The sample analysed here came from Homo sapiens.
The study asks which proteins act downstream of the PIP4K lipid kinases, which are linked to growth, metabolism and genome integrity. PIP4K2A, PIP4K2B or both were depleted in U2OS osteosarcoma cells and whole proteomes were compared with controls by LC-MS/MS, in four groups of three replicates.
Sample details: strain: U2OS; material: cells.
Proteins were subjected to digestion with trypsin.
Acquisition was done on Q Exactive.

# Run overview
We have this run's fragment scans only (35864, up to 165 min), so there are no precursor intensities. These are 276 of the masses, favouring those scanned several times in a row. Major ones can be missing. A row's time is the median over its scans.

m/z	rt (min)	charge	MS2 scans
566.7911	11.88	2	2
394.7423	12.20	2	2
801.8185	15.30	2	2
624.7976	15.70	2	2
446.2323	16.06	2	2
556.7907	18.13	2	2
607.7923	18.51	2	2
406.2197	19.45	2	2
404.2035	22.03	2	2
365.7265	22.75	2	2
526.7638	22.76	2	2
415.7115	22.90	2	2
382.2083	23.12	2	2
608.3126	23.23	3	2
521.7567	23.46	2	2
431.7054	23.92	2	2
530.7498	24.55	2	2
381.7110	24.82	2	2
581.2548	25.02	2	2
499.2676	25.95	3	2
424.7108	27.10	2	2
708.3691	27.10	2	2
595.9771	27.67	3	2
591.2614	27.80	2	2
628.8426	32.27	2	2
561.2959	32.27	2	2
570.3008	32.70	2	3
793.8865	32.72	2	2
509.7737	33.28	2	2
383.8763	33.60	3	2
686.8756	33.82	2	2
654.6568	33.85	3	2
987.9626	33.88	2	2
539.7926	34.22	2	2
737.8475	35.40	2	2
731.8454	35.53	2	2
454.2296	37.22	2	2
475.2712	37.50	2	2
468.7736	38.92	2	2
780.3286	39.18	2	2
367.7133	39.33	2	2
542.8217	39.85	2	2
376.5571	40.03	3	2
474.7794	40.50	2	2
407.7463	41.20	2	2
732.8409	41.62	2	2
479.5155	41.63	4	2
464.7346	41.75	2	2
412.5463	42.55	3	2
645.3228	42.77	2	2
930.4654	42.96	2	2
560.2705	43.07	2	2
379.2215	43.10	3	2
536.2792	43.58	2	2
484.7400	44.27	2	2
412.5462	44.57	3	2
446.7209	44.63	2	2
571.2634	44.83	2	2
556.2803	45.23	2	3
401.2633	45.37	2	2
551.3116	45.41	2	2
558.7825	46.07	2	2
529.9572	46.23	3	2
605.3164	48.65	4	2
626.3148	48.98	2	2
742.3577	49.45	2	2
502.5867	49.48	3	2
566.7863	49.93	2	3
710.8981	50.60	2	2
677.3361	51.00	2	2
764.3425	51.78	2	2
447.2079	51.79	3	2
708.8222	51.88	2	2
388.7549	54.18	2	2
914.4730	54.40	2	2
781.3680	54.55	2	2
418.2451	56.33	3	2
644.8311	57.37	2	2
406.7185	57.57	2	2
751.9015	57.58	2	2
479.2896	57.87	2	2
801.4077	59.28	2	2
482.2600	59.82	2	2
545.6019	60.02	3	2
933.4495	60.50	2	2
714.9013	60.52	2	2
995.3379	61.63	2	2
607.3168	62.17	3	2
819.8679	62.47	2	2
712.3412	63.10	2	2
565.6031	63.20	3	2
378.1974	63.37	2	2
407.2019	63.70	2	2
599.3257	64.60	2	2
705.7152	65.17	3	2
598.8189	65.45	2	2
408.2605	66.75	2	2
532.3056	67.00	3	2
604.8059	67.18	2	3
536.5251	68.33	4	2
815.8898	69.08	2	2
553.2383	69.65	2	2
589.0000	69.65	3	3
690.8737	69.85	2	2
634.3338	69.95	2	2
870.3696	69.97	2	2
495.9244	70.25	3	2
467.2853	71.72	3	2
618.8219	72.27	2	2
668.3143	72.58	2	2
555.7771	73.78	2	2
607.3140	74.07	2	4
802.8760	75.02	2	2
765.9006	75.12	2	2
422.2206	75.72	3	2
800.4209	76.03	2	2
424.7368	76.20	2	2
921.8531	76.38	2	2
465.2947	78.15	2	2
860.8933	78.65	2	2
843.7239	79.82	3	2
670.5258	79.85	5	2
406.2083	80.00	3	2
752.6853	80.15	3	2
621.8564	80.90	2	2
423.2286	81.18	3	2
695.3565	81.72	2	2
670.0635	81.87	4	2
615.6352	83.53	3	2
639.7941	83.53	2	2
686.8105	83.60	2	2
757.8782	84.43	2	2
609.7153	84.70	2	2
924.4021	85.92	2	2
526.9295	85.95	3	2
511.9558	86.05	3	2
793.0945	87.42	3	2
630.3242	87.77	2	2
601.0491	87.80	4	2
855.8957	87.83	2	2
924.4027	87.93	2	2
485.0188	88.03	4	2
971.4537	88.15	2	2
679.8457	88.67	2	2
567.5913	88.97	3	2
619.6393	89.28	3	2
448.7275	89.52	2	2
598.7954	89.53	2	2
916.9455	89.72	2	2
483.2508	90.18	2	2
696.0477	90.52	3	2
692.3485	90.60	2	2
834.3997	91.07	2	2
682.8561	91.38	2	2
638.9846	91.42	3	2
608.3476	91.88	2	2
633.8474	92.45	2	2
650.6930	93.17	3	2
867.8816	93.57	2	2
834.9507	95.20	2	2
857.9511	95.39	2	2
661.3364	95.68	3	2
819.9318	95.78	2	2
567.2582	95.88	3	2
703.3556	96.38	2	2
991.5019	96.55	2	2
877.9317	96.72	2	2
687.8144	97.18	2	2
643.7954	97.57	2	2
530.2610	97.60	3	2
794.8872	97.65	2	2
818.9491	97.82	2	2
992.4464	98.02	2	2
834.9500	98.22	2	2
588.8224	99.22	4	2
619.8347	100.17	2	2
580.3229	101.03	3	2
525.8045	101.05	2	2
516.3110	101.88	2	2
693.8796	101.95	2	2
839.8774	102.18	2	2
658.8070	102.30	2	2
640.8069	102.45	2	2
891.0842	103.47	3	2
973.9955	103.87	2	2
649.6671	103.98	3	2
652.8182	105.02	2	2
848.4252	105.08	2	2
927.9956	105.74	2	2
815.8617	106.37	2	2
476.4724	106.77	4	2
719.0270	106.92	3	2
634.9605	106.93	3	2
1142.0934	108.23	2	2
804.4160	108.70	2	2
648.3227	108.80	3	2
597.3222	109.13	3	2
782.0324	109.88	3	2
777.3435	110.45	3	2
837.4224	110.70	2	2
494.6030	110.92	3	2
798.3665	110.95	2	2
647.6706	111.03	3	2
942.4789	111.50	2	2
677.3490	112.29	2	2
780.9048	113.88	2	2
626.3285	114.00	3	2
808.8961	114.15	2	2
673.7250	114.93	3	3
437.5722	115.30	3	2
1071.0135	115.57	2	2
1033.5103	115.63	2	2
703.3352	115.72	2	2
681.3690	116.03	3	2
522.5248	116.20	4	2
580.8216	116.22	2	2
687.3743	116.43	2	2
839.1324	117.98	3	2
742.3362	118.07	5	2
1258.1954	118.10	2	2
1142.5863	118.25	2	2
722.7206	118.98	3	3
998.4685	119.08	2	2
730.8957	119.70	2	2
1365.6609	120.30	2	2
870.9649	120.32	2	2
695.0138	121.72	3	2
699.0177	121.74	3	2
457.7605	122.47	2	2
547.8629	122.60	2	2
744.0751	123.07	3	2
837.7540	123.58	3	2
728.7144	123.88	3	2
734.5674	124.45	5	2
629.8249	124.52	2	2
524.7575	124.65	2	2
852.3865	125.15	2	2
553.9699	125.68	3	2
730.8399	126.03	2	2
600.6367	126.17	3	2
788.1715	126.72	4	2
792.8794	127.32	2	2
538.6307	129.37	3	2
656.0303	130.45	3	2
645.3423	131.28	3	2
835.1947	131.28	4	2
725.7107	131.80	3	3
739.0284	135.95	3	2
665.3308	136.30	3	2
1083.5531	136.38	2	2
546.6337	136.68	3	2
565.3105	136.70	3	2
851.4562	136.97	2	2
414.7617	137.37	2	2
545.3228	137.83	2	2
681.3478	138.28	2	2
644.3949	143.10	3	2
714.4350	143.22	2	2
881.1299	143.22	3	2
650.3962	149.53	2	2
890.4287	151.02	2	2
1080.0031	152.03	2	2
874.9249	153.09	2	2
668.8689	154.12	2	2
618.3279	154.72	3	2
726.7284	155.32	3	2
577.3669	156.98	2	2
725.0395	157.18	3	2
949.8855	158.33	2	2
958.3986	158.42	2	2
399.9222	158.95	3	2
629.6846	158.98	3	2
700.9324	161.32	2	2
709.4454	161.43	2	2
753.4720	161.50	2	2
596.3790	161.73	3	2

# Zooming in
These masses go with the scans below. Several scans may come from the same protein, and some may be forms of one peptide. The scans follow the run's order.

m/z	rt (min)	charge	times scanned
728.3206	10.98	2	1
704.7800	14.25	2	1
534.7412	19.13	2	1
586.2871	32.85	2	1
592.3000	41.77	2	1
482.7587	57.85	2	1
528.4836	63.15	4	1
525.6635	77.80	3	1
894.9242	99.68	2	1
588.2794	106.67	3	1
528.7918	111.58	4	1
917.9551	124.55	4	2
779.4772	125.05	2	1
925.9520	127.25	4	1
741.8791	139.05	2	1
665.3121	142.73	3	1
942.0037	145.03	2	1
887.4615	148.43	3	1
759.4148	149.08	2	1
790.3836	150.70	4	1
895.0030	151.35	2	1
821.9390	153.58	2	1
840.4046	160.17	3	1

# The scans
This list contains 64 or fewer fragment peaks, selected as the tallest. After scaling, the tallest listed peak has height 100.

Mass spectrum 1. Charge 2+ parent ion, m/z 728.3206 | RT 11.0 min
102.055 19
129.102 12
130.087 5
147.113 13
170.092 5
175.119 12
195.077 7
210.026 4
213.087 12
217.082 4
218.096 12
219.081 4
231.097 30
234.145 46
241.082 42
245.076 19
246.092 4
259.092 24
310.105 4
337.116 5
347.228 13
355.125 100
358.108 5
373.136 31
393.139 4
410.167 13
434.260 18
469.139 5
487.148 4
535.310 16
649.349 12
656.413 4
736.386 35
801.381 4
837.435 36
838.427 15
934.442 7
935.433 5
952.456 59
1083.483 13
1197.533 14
What it could be: {"EENMDTSNTSISK": "high"}
Matched peaks:
m/z 102.055: a1
m/z 129.102: y1-H2O
m/z 130.087: y1-NH3
m/z 147.113: y1
m/z 217.082: int DT
m/z 218.096: int NM-CO
m/z 231.097: a2
m/z 234.145: y2
m/z 241.082: b2-H2O
m/z 246.092: int NM
m/z 259.092: b2
m/z 347.228: y3
m/z 355.125: b3-H2O
m/z 373.136: b3
m/z 434.260: y4
m/z 487.148: b4-NH3
m/z 535.310: y5
m/z 649.349: y6
m/z 736.386: y7
m/z 837.435: y8
m/z 934.442: y9-H2O
m/z 935.433: y9-NH3
m/z 952.456: y9
m/z 1083.483: y10
m/z 1197.533: y11

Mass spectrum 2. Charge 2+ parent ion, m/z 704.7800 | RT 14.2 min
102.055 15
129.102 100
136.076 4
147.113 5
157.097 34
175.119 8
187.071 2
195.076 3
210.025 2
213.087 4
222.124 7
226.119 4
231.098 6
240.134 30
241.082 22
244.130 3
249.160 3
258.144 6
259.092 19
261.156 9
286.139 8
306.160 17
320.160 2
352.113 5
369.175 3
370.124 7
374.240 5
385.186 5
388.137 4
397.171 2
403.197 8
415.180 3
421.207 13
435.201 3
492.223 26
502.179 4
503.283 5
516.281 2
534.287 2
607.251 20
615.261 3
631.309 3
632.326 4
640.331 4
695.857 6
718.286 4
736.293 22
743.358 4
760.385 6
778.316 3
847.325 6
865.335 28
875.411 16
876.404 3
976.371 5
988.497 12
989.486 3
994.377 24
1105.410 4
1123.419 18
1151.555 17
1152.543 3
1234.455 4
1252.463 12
What it could be: {"GVEEEEEDGEMR": "high"}
Matched peaks:
m/z 102.055: immonium E
m/z 129.102: a2
m/z 157.097: b2
m/z 175.119: y1
m/z 187.071: int GE
m/z 231.098: int EE-CO
m/z 241.082: int EE-H2O
m/z 258.144: a3
m/z 259.092: int EE
m/z 286.139: b3
m/z 306.160: y2
m/z 370.124: int EEE-H2O
m/z 388.137: int EEE
m/z 397.171: b4-H2O
m/z 415.180: b4
m/z 435.201: y3
m/z 492.223: y4
m/z 607.251: y5
m/z 718.286: y6-H2O
m/z 736.293: y6
m/z 847.325: y7-H2O
m/z 865.335: y7
m/z 976.371: y8-H2O
m/z 994.377: y8
m/z 1105.410: y9-H2O
m/z 1123.419: y9
m/z 1252.463: y10

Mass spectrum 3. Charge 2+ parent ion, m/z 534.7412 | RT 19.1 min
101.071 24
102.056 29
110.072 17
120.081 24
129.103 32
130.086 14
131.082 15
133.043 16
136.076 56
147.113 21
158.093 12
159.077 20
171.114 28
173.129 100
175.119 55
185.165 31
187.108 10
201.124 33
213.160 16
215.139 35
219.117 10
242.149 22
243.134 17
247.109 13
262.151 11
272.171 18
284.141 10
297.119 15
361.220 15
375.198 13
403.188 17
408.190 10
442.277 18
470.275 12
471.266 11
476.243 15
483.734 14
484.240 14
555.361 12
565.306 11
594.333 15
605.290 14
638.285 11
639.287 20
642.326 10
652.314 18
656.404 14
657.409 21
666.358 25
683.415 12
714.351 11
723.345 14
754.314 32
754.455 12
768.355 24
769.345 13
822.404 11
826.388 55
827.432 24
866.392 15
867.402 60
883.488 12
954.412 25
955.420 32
What it could be: no confident match

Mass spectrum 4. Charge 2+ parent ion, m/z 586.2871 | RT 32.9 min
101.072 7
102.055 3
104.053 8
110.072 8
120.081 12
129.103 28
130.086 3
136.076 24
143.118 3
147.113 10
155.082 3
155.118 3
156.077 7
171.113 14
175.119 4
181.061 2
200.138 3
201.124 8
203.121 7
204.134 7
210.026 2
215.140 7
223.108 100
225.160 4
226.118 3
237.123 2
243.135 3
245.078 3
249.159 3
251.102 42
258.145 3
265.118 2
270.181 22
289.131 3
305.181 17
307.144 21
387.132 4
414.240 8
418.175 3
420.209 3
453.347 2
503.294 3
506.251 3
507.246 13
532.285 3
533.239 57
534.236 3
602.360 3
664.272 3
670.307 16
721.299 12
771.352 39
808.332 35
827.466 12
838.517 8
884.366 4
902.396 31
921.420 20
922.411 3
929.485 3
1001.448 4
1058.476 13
What it could be: {"LGVMTYSDTGK": "high"}
Matched peaks:
m/z 104.053: immonium M
m/z 129.103: y1-H2O
m/z 130.086: y1-NH3
m/z 136.076: immonium Y
m/z 143.118: a2
m/z 147.113: y1
m/z 171.113: b2
m/z 204.134: y2
m/z 270.181: b3
m/z 305.181: y3
m/z 420.209: y4
m/z 507.246: y5
m/z 670.307: y6
m/z 771.352: y7
m/z 902.396: y8
m/z 1001.448: y9
m/z 1058.476: y10
Likely also present: SYLSGMPEC(cam)K [z=2] - b2 251.102, y2 307.144, y4 533.239, y6 721.299, y7 808.332, y8 921.420

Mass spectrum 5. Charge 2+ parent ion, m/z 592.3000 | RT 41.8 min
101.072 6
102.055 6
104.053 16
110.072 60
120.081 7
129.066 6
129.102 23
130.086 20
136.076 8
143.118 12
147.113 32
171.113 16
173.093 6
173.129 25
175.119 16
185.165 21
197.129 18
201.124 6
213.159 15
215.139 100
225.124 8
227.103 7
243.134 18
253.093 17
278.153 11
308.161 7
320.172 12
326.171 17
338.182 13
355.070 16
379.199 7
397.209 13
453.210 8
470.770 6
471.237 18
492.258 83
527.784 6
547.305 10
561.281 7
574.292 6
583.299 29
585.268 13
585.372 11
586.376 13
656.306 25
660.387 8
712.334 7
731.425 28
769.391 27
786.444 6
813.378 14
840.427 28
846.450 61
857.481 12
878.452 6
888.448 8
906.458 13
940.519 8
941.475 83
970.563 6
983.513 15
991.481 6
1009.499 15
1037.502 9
What it could be: {"ELTATYKSDR": "high"}
Matched peaks:
m/z 102.055: a1
m/z 136.076: immonium Y
m/z 175.119: y1
m/z 215.139: a2
m/z 225.124: b2-H2O
m/z 243.134: b2
m/z 326.171: b3-H2O
m/z 379.199: int YKS
m/z 397.209: b4-H2O
m/z 471.237: y8²⁺
m/z 527.784: y9²⁺
m/z 583.299: prec-H2O²⁺
m/z 769.391: y6
m/z 840.427: y7
m/z 941.475: y8
m/z 991.481: b9-H2O
m/z 1009.499: b9

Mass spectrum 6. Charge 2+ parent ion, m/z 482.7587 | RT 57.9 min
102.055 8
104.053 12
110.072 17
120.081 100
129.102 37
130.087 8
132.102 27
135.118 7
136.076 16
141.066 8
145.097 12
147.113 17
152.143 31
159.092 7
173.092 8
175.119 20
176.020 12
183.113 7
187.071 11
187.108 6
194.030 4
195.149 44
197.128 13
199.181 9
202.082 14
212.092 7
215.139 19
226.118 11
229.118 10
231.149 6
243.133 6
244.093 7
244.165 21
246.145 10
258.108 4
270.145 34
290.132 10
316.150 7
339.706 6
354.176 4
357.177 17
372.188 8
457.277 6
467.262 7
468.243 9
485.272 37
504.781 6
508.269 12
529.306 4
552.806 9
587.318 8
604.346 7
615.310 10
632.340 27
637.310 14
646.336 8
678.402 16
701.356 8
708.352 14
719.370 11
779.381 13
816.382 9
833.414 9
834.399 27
What it could be: {"KNELFSNL": "high"}
Matched peaks:
m/z 102.055: immonium E
m/z 120.081: immonium F
m/z 132.102: y1
m/z 226.118: b2-NH3
m/z 229.118: y2-NH3
m/z 246.145: y2
m/z 316.150: y3-NH3
m/z 354.176: b3-H2O
m/z 357.177: int NEL
m/z 372.188: b3
m/z 457.277: a4
m/z 467.262: b4-H2O
m/z 468.243: b4-NH3
m/z 485.272: b4
m/z 604.346: a5
m/z 615.310: b5-NH3
m/z 632.340: b5
m/z 701.356: b6-H2O
m/z 719.370: b6
m/z 816.382: b7-NH3
m/z 833.414: b7

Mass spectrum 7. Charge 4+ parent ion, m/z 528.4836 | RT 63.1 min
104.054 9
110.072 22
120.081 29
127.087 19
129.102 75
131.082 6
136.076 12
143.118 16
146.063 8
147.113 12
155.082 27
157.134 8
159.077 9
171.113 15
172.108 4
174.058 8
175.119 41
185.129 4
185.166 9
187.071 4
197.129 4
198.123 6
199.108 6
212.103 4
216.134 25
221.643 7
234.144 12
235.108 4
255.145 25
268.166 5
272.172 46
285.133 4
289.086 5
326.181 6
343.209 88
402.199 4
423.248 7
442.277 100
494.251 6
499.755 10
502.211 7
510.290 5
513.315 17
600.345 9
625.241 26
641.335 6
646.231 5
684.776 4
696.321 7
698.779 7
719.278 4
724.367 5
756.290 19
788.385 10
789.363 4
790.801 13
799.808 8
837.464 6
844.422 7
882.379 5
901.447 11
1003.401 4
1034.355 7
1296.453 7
What it could be: {"SKGESDDFHMDFDSAVAPR": "high"}
Matched peaks:
m/z 104.054: immonium M
m/z 110.072: immonium H
m/z 120.081: immonium F
m/z 131.082: int SA-CO
m/z 143.118: int AV-CO
m/z 159.077: int SA
m/z 171.113: int AV
m/z 172.108: y3²⁺
m/z 175.119: y1
m/z 187.071: int GE
m/z 198.123: b2-H2O
m/z 199.108: b2-NH3
m/z 216.134: b2
m/z 221.643: y4²⁺
m/z 255.145: b3-H2O
m/z 268.166: int VAP
m/z 272.172: y2
m/z 285.133: int FH
m/z 326.181: y3-NH3
m/z 343.209: y3
m/z 402.199: b4
m/z 442.277: y4
m/z 502.211: b9²⁺
m/z 513.315: y5
m/z 600.345: y6
m/z 625.241: b11²⁺
m/z 698.779: b12²⁺
m/z 719.278: b7
m/z 756.290: b13²⁺
m/z 790.801: b14-H2O²⁺
m/z 799.808: b14²⁺
m/z 844.422: y8-H2O
m/z 1003.401: b9

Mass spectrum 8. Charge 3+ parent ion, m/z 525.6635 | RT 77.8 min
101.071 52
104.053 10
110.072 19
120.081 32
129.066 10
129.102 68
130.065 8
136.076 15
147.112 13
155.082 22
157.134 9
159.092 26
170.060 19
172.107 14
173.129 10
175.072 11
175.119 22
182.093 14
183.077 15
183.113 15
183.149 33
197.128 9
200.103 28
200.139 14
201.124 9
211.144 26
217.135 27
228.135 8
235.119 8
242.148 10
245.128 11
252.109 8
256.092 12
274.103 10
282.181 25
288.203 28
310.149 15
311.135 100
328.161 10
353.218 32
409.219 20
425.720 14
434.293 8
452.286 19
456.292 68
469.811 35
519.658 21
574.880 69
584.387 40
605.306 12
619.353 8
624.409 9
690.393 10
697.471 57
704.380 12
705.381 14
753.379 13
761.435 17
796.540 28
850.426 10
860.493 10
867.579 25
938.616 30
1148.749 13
What it could be: {"QAQVPLAAVIKPLAR": "high"}
Matched peaks:
m/z 101.071: a1
m/z 172.107: a2
m/z 175.119: y1
m/z 182.093: b2-H2O
m/z 183.077: b2-NH3
m/z 183.149: int PL-CO
m/z 197.128: int VP
m/z 200.103: b2
m/z 200.139: int QV-CO
m/z 211.144: int PL
m/z 228.135: int QV
m/z 242.148: int AAV
m/z 282.181: int PLA
m/z 310.149: b3-H2O
m/z 311.135: b3-NH3
m/z 328.161: b3
m/z 353.218: int PLAA
m/z 409.219: b4-H2O
m/z 434.293: y8²⁺
m/z 452.286: int PLAAV
m/z 456.292: y4
m/z 469.811: y9²⁺
m/z 519.658: prec-H2O³⁺
m/z 574.880: y11²⁺
m/z 584.387: y5
m/z 619.353: b6-H2O
m/z 624.409: y12²⁺
m/z 690.393: b7-H2O
m/z 697.471: y6
m/z 761.435: b8-H2O
m/z 796.540: y7
m/z 860.493: b9-H2O
m/z 867.579: y8
m/z 938.616: y9
m/z 1148.749: y11

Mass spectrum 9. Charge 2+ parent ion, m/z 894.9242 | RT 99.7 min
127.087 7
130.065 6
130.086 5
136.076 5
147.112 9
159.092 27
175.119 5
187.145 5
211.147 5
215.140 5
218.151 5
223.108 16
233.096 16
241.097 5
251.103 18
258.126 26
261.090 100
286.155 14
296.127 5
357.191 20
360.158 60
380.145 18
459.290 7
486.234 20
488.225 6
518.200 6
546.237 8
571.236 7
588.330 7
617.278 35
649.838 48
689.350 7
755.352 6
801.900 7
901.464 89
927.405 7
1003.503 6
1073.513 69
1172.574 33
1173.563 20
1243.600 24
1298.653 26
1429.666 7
What it could be: {"MEVWAVGDPSEEQLAK": "high"}
Matched peaks:
m/z 130.086: y1-NH3
m/z 147.112: y1
m/z 159.092: immonium W
m/z 218.151: y2
m/z 233.096: a2
m/z 258.126: int WA
m/z 261.090: b2
m/z 286.155: int VW
m/z 357.191: int VWA
m/z 360.158: b3
m/z 459.290: y4
m/z 486.234: int EVWA
m/z 546.237: b4
m/z 571.236: int PSEEQ
m/z 588.330: y5
m/z 617.278: b5
m/z 755.352: b7-H2O
m/z 901.464: y8
m/z 1073.513: y10
m/z 1172.574: y11
m/z 1243.600: y12

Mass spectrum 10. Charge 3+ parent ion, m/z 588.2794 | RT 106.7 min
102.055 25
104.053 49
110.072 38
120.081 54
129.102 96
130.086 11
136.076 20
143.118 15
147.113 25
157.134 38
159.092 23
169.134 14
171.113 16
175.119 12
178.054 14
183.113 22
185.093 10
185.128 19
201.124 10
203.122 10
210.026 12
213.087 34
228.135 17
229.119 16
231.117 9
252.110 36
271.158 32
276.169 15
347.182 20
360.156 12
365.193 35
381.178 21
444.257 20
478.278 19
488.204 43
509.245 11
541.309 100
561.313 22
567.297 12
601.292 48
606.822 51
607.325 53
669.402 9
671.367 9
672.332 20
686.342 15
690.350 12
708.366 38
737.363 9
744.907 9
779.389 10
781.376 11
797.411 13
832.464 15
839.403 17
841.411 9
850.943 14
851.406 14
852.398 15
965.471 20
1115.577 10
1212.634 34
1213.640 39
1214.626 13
What it could be: no peptide assigned
Some peaks fit a peptide that may have been co-isolated: HNLITEMVALNPDFKPPADYKPPATR [z=5] - y1 175.119, b2 252.110, y2 276.169, b3 365.193, y4 444.257, b4 478.278, y5 541.309, y6 669.402, b6 708.366, y7 832.464, b7 839.403, y10 1115.577, y11 1212.634

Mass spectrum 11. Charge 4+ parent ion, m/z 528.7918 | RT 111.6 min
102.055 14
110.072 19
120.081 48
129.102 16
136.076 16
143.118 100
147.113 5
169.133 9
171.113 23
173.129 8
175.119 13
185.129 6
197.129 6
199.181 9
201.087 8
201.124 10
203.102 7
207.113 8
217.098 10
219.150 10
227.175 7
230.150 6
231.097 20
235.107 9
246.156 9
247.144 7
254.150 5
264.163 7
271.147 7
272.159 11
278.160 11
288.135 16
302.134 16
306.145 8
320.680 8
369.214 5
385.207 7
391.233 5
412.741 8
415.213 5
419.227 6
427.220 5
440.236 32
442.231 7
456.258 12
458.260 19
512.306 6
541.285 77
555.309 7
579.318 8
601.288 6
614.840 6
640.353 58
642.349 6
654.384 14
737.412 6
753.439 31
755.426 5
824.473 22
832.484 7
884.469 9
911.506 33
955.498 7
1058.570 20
What it could be: {"TKDLPVTEAVFSALVTGHAR": "high"}
Matched peaks:
m/z 102.055: immonium E
m/z 110.072: immonium H
m/z 120.081: immonium F
m/z 143.118: int AV-CO
m/z 169.133: int PV-CO
m/z 171.113: int AV
m/z 173.129: int VT-CO
m/z 175.119: y1
m/z 185.129: int AL
m/z 197.129: int PV
m/z 201.087: int EA
m/z 201.124: int VT
m/z 203.102: int TE-CO
m/z 207.113: int FS-CO
m/z 217.098: int FS-H2O
m/z 219.150: int VF-CO
m/z 230.150: b2
m/z 231.097: int TE
m/z 235.107: int FS
m/z 246.156: y2
m/z 247.144: int VF
m/z 254.150: int SAL-H2O
m/z 271.147: y5²⁺
m/z 272.159: int SAL
m/z 278.160: b5²⁺
m/z 288.135: int FSA-H2O
m/z 302.134: int TEA
m/z 306.145: int FSA
m/z 320.680: y6²⁺
m/z 369.214: b7-H2O²⁺
m/z 412.741: y8²⁺
m/z 419.227: int FSAL
m/z 427.220: int PVTE
m/z 440.236: y4
m/z 456.258: y9²⁺
m/z 458.260: b4
m/z 541.285: y5
m/z 555.309: b5
m/z 579.318: y11²⁺
m/z 614.840: y12²⁺
m/z 640.353: y6
m/z 654.384: b6
m/z 737.412: b7-H2O
m/z 753.439: y7
m/z 755.426: b7
m/z 824.473: y8
m/z 884.469: b8
m/z 911.506: y9
m/z 955.498: b9
m/z 1058.570: y10

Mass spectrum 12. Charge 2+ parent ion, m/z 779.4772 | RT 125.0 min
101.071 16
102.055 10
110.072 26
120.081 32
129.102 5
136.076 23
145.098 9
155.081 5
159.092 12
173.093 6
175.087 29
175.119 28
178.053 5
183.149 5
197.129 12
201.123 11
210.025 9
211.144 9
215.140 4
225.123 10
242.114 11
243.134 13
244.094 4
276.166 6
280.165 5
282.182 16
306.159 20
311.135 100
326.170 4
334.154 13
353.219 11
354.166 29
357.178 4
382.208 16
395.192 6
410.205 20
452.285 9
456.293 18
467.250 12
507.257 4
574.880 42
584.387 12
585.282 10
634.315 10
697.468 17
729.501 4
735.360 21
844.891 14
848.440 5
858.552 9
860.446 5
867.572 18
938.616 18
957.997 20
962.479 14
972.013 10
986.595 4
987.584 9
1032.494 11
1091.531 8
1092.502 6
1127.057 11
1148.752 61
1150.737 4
Compared with scan 8, the neutral mass is about 17.03 Da lighter. Shared peaks include that scan's y1, y4, y5, y6, y8, y9, y11 and y11²⁺. Shifted by that mass: that scan's b3 to 311.135.
What it could be: {"(pyro)-QAQVPLAAVIKPLAR": "high"}
Matched peaks:
m/z 101.071: immonium Q
m/z 155.081: a2
m/z 175.119: y1
m/z 282.182: int PLA
m/z 311.135: b3
m/z 353.219: int PLAA
m/z 382.208: a4
m/z 410.205: b4
m/z 452.285: int PLAAV
m/z 456.293: y4
m/z 507.257: b5
m/z 574.880: y11²⁺
m/z 584.387: y5
m/z 697.468: y6
m/z 867.572: y8
m/z 938.616: y9
m/z 1148.752: y11

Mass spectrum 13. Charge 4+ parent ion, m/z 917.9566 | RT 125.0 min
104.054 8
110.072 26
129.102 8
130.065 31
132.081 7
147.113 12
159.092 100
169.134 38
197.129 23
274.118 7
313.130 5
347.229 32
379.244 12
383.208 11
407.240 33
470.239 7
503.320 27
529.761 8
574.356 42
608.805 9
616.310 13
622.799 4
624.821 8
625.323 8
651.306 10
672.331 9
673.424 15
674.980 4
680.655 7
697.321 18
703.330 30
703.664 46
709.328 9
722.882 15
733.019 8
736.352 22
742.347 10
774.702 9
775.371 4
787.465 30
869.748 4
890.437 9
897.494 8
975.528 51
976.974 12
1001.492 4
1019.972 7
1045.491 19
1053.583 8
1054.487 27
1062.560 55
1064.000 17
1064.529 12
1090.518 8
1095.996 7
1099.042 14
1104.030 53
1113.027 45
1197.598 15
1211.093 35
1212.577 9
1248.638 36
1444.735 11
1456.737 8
What it could be: {"LGVHPLSC(cam)HGWVLGEHGDSSVPVWSGMNVAGVSLK": "high"}
Matched peaks:
m/z 104.054: immonium M
m/z 110.072: immonium H
m/z 129.102: y1-H2O
m/z 147.113: y1
m/z 159.092: immonium W
m/z 169.134: int VP-CO
m/z 197.129: int VP
m/z 274.118: int WS
m/z 347.229: y3
m/z 379.244: a4
m/z 383.208: int PVW
m/z 407.240: b4
m/z 470.239: int PVWS
m/z 503.320: y5
m/z 529.761: b10²⁺
m/z 574.356: y6
m/z 616.310: y12-NH3²⁺
m/z 622.799: b11²⁺
m/z 624.821: y12²⁺
m/z 625.323: y12²⁺ iso1
m/z 651.306: b18³⁺
m/z 672.331: b12²⁺
m/z 673.424: y7
m/z 709.328: b20³⁺
m/z 722.882: y14²⁺
m/z 742.347: b21³⁺
m/z 774.702: b22³⁺
m/z 787.465: y8
m/z 869.748: b24³⁺
m/z 890.437: b16²⁺
m/z 975.528: y10
m/z 1001.492: b9
m/z 1019.972: b19²⁺
m/z 1054.487: b20-H2O²⁺
m/z 1062.560: y11
m/z 1104.030: b21-H2O²⁺
m/z 1113.027: b21²⁺
m/z 1211.093: b23²⁺
m/z 1248.638: y12
m/z 1444.735: y14
m/z 1456.737: b13

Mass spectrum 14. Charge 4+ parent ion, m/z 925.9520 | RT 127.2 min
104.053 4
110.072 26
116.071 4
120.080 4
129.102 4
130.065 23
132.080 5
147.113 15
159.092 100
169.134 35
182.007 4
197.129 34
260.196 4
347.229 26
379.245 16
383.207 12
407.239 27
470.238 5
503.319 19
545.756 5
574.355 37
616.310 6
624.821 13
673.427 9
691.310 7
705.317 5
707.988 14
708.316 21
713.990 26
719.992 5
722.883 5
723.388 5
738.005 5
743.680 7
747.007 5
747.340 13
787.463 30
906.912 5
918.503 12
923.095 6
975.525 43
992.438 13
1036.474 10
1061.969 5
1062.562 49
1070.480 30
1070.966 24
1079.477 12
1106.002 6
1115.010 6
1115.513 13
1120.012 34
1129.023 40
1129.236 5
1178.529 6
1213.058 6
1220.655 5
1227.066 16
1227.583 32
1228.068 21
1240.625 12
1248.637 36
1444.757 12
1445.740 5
What it could be: unknown

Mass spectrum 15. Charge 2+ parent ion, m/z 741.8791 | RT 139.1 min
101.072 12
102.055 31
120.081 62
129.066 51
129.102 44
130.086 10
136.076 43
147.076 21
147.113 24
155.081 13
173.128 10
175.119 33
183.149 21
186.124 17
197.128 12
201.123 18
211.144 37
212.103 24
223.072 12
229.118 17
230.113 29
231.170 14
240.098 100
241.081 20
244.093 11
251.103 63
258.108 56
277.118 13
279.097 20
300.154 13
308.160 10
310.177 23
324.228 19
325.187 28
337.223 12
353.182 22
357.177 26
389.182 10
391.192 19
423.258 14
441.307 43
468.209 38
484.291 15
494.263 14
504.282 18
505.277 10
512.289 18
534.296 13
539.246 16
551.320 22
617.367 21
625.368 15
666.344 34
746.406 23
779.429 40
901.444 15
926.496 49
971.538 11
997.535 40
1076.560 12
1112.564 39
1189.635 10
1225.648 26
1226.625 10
What it could be: {"EQLDAFIDQLYK": "high"}
Matched peaks:
m/z 101.072: immonium Q
m/z 102.055: a1
m/z 120.081: immonium F
m/z 129.102: y1-H2O
m/z 130.086: y1-NH3
m/z 136.076: immonium Y
m/z 147.113: y1
m/z 201.123: int LD-CO
m/z 229.118: int LD
m/z 230.113: a2
m/z 240.098: b2-H2O
m/z 241.081: b2-NH3
m/z 244.093: int DQ
m/z 258.108: b2
m/z 300.154: int LDA
m/z 310.177: y2
m/z 353.182: b3-H2O
m/z 357.177: int QLD
m/z 423.258: y3
m/z 468.209: b4-H2O
m/z 534.296: y4-NH3
m/z 539.246: b5-H2O
m/z 551.320: y4
m/z 666.344: y5
m/z 779.429: y6
m/z 926.496: y7
m/z 997.535: y8
m/z 1112.564: y9
m/z 1225.648: y10

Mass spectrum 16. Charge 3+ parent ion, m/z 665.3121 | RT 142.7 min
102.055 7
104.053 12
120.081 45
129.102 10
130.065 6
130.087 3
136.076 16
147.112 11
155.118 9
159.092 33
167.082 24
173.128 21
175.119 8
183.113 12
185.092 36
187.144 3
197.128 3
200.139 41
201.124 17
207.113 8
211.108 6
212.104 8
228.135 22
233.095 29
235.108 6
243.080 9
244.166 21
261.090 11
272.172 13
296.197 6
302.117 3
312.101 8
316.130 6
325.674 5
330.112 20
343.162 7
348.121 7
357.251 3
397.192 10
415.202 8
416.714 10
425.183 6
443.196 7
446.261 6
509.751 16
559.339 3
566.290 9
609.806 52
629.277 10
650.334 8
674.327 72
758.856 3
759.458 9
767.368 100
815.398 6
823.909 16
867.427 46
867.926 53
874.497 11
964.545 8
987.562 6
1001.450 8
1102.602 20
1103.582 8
What it could be: {"EMSLWESLGESWMRPR": "high"}
Matched peaks:
m/z 102.055: a1
m/z 104.053: immonium M
m/z 159.092: immonium W
m/z 173.128: int SL-CO
m/z 175.119: y1
m/z 183.113: int SL-H2O
m/z 201.124: int SL
m/z 233.095: a2
m/z 243.080: b2-H2O
m/z 261.090: b2
m/z 272.172: y2
m/z 316.130: int WE
m/z 330.112: b3-H2O
m/z 348.121: b3
m/z 416.714: y6²⁺
m/z 443.196: b4-H2O
m/z 509.751: y8²⁺
m/z 566.290: y9²⁺
m/z 609.806: y10²⁺
m/z 629.277: b5-H2O
m/z 674.327: y11²⁺
m/z 758.856: y12-NH3²⁺
m/z 767.368: y12²⁺
m/z 815.398: y6-NH3
m/z 823.909: y13²⁺
m/z 867.427: y14²⁺
m/z 867.926: y14²⁺ iso1

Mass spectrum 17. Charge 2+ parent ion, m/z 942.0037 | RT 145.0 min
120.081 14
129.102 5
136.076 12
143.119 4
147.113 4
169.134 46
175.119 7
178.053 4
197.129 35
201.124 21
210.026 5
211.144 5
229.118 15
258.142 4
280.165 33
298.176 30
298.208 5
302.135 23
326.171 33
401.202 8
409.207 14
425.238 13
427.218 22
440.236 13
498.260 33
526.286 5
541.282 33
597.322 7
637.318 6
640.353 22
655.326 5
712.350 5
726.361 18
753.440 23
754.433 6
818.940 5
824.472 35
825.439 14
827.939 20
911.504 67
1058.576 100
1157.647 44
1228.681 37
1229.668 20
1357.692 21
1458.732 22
Against scan 11, the neutral mass is about 229.15 Da lighter. Shared peaks include scan 11's y1, y4, y5, y6, y7, y8, y9 and y10. Moved by the same mass: that scan's b4 to 229.118 (b2 here), b5 to 326.171 (b3 here), b6 to 425.238 (b4 here), b7 to 526.286 (b5 here), b8 to 655.326 (b6 here).
What it could be: {"DLPVTEAVFSALVTGHAR": "high"}
Matched peaks:
m/z 120.081: immonium F
m/z 169.134: int PV-CO
m/z 175.119: y1
m/z 197.129: int PV
m/z 201.124: a2
m/z 211.144: int LP
m/z 229.118: b2
m/z 298.176: a3
m/z 302.135: int TEA
m/z 326.171: b3
m/z 401.202: int VTEA
m/z 425.238: b4
m/z 427.218: int PVTE
m/z 440.236: y4
m/z 526.286: b5
m/z 541.282: y5
m/z 597.322: int PVTEAV
m/z 637.318: b6-H2O
m/z 640.353: y6
m/z 655.326: b6
m/z 726.361: b7
m/z 753.440: y7
m/z 818.940: y16-H2O²⁺
m/z 824.472: y8
m/z 825.439: b8
m/z 827.939: y16²⁺
m/z 911.504: y9
m/z 1058.576: y10
m/z 1157.647: y11
m/z 1228.681: y12

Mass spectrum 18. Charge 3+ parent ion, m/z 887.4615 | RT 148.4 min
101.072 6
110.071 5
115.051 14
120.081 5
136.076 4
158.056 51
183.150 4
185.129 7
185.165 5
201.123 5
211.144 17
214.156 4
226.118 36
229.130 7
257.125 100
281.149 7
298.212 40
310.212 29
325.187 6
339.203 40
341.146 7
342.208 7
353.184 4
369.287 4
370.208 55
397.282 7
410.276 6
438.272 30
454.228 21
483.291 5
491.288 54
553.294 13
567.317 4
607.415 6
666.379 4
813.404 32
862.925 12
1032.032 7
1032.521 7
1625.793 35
What it could be: {"(carb)-NVLLDPQLVPGGGASEMAVAHALTEK": "low"}
Matched peaks:
m/z 101.072: immonium Q
m/z 110.071: immonium H
m/z 115.051: int GG
m/z 158.056: b1
m/z 185.129: int AL
m/z 226.118: int PQ
m/z 229.130: a2
m/z 257.125: b2
m/z 310.212: int LVP
m/z 339.203: int PQL
m/z 341.146: int DPQ
m/z 353.184: b3-NH3
m/z 370.208: b3
m/z 438.272: int PQLV
m/z 454.228: int LDPQ
m/z 483.291: b4
m/z 813.404: y17²⁺
m/z 1032.032: y21²⁺
m/z 1625.793: y17

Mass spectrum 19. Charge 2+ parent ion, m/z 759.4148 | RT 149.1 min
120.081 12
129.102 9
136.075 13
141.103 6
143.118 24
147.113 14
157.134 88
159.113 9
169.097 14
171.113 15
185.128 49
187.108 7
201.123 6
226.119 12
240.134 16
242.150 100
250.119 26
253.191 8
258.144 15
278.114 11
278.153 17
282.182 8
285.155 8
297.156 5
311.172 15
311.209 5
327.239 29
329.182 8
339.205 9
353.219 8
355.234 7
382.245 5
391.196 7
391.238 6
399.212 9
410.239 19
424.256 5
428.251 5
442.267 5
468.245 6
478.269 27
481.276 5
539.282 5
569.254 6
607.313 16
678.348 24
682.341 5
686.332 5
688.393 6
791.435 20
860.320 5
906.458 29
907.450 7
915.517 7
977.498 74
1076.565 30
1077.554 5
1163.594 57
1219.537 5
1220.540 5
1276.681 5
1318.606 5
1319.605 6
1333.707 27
What it could be: {"AIGLSVADLAESIMK": "high"}
Matched peaks:
m/z 129.102: y1-H2O
m/z 143.118: int IG-CO
m/z 147.113: y1
m/z 157.134: a2
m/z 159.113: int SV-CO
m/z 169.097: int SV-H2O
m/z 171.113: int IG
m/z 185.128: b2
m/z 187.108: int SV
m/z 201.123: int LS
m/z 240.134: int GLS-H2O
m/z 242.150: b3
m/z 258.144: int GLS
m/z 278.153: y2
m/z 327.239: a4
m/z 355.234: b4
m/z 391.238: y3
m/z 424.256: b5-H2O
m/z 442.267: b5
m/z 478.269: y4
m/z 607.313: y5
m/z 678.348: y6
m/z 791.435: y7
m/z 906.458: y8
m/z 977.498: y9
m/z 1076.565: y10
m/z 1163.594: y11
m/z 1276.681: y12
m/z 1333.707: y13

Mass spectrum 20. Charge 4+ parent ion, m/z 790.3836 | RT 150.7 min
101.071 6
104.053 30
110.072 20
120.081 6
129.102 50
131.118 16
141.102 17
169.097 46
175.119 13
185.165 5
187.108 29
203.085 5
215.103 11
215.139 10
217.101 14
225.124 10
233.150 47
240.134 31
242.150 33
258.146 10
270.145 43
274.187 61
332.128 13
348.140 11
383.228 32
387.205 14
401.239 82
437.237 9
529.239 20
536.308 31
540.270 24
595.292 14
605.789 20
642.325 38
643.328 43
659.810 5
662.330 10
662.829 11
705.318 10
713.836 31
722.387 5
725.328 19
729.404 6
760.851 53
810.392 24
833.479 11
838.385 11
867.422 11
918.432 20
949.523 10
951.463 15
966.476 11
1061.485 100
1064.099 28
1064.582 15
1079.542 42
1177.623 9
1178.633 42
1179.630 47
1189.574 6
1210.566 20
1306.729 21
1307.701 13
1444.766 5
What it could be: {"DVMQNHLLQMLCLVAMEKPASTNSDDVR": "high"}
Matched peaks:
m/z 101.071: immonium Q
m/z 104.053: immonium M
m/z 110.072: immonium H
m/z 141.102: int PA-CO
m/z 169.097: int PA
m/z 175.119: y1
m/z 187.108: a2
m/z 203.085: int AM
m/z 215.103: b2
m/z 217.101: int LC
m/z 240.134: int EK-H2O
m/z 242.150: int LQ
m/z 258.146: int EK
m/z 274.187: y2
m/z 332.128: int AME
m/z 348.140: int MLC
m/z 387.205: int CLVA
m/z 540.270: b9²⁺
m/z 595.292: y11²⁺
m/z 605.789: b10²⁺
m/z 659.810: y12²⁺
m/z 662.330: b11²⁺
m/z 662.829: b11²⁺ iso1
m/z 705.318: y6
m/z 713.836: b12²⁺
m/z 725.328: y13²⁺
m/z 760.851: y14²⁺
m/z 810.392: y15²⁺
m/z 838.385: b7
m/z 918.432: y17²⁺
m/z 951.463: b8
m/z 966.476: y18-NH3²⁺
m/z 1061.485: y10
m/z 1079.542: b9
m/z 1189.574: y11
m/z 1210.566: b10

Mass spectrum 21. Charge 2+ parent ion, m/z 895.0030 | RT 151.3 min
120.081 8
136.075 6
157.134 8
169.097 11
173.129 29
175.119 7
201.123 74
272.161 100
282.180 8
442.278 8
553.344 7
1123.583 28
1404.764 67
What it could be: {"SIAIPAISSGVFGFPLGR": "fairly high"}
Matched peaks:
m/z 120.081: immonium F
m/z 169.097: int PA
m/z 173.129: a2
m/z 175.119: y1
m/z 201.123: b2
m/z 272.161: b3
m/z 282.180: int AIP
m/z 442.278: y4
m/z 1123.583: y11
m/z 1404.764: y14

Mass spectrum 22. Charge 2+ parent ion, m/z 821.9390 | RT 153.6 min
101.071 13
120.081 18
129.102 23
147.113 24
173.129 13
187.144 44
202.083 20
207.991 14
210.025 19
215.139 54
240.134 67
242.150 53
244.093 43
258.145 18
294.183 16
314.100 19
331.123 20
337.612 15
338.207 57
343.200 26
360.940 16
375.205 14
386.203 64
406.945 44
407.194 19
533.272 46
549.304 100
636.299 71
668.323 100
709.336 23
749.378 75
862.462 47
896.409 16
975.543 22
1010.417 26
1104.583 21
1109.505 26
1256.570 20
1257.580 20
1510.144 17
What it could be: {"(pyro)-QLLSNELLLTQMEK": "high"}
Matched peaks:
m/z 101.071: immonium Q
m/z 129.102: y1-H2O
m/z 147.113: y1
m/z 258.145: y2-H2O
m/z 331.123: int SNE
m/z 338.207: b3
m/z 407.194: y3
m/z 636.299: y5
m/z 668.323: b6
m/z 749.378: y6
m/z 862.462: y7
m/z 975.543: y8
m/z 1104.583: y9

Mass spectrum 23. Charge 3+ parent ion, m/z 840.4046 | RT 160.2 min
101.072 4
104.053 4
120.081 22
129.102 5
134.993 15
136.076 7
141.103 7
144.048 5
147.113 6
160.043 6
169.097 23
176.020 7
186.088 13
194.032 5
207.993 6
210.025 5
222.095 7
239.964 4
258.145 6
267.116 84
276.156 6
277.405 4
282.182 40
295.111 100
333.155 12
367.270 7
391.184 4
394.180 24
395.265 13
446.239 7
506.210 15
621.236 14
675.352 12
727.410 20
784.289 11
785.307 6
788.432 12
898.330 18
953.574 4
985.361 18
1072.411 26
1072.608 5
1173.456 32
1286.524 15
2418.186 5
What it could be: {"MYVPALIFGQLLTSSNYDDDEK": "high"}
Matched peaks:
m/z 101.072: immonium Q
m/z 104.053: immonium M
m/z 120.081: immonium F
m/z 129.102: y1-H2O
m/z 136.076: immonium Y
m/z 141.103: int PA-CO
m/z 147.113: y1
m/z 169.097: int PA
m/z 186.088: int GQ
m/z 258.145: y2-H2O
m/z 267.116: a2
m/z 276.156: y2
m/z 282.182: int PAL
m/z 295.111: b2
m/z 333.155: int FGQ
m/z 391.184: y3
m/z 394.180: b3
m/z 395.265: int PALI
m/z 446.239: int IFGQ
m/z 506.210: y4
m/z 621.236: y5
m/z 675.352: b6
m/z 784.289: y6
m/z 788.432: b7
m/z 898.330: y7
m/z 985.361: y8
m/z 1072.411: y9
m/z 1173.456: y10
m/z 1286.524: y11

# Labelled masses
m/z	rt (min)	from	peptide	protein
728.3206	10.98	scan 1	EENMDTSNTSISK	LARP7
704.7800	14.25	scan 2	GVEEEEEDGEMR	SNRPF
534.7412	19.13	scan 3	no label	-
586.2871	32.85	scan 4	LGVMTYSDTGK	YME1L1
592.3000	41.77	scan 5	ELTATYKSDR	PPP2R5E
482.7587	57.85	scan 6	KNELFSNL	NHERF1
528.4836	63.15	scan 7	SKGESDDFHMDFDSAVAPR	TOP2A
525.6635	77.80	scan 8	QAQVPLAAVIKPLAR	SEC24C
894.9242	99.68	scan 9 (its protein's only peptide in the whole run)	MEVWAVGDPSEEQLAK	MEAK7 (rests on one peptide)
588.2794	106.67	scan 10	no label	-
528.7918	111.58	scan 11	TKDLPVTEAVFSALVTGHAR	LRPPRC
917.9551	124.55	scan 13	LGVHPLSC(cam)HGWVLGEHGDSSVPVWSGMNVAGVSLK	LDHA
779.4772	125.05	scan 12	(pyro)-QAQVPLAAVIKPLAR	SEC24C
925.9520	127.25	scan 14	no label	-
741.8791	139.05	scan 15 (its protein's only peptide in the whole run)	EQLDAFIDQLYK	SMYD5 (rests on one peptide)
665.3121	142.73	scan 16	EMSLWESLGESWMRPR	EPS8L2
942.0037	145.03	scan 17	DLPVTEAVFSALVTGHAR	LRPPRC
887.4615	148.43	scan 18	(carb)-NVLLDPQLVPGGGASEMAVAHALTEK (only a guess)	CCT3, if the peptide is right
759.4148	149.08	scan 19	AIGLSVADLAESIMK	LDHA
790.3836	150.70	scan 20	DVMQNHLLQMLCLVAMEKPASTNSDDVR	G6PD
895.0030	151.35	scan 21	SIAIPAISSGVFGFPLGR	PARP14
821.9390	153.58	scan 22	(pyro)-QLLSNELLLTQMEK	XPO5
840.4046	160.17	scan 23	MYVPALIFGQLLTSSNYDDDEK	TOP2A

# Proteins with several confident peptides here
- Scans 7 and 23: 2 peptides of DNA topoisomerase 2-alpha (TOP2A, P11388). These scans cover residues 135-156 and 1491-1509 of its 1531 residues.
- Scans 11 and 17: 2 peptides of Leucine-rich PPR motif-containing protein, mitochondrial (LRPPRC, P42704). These scans cover residues 225-244 of its 1394 residues.
- Scans 13 and 19: 2 peptides of L-lactate dehydrogenase A chain (LDHA, P00338). These scans cover residues 178-212 and 251-265 of its 332 residues.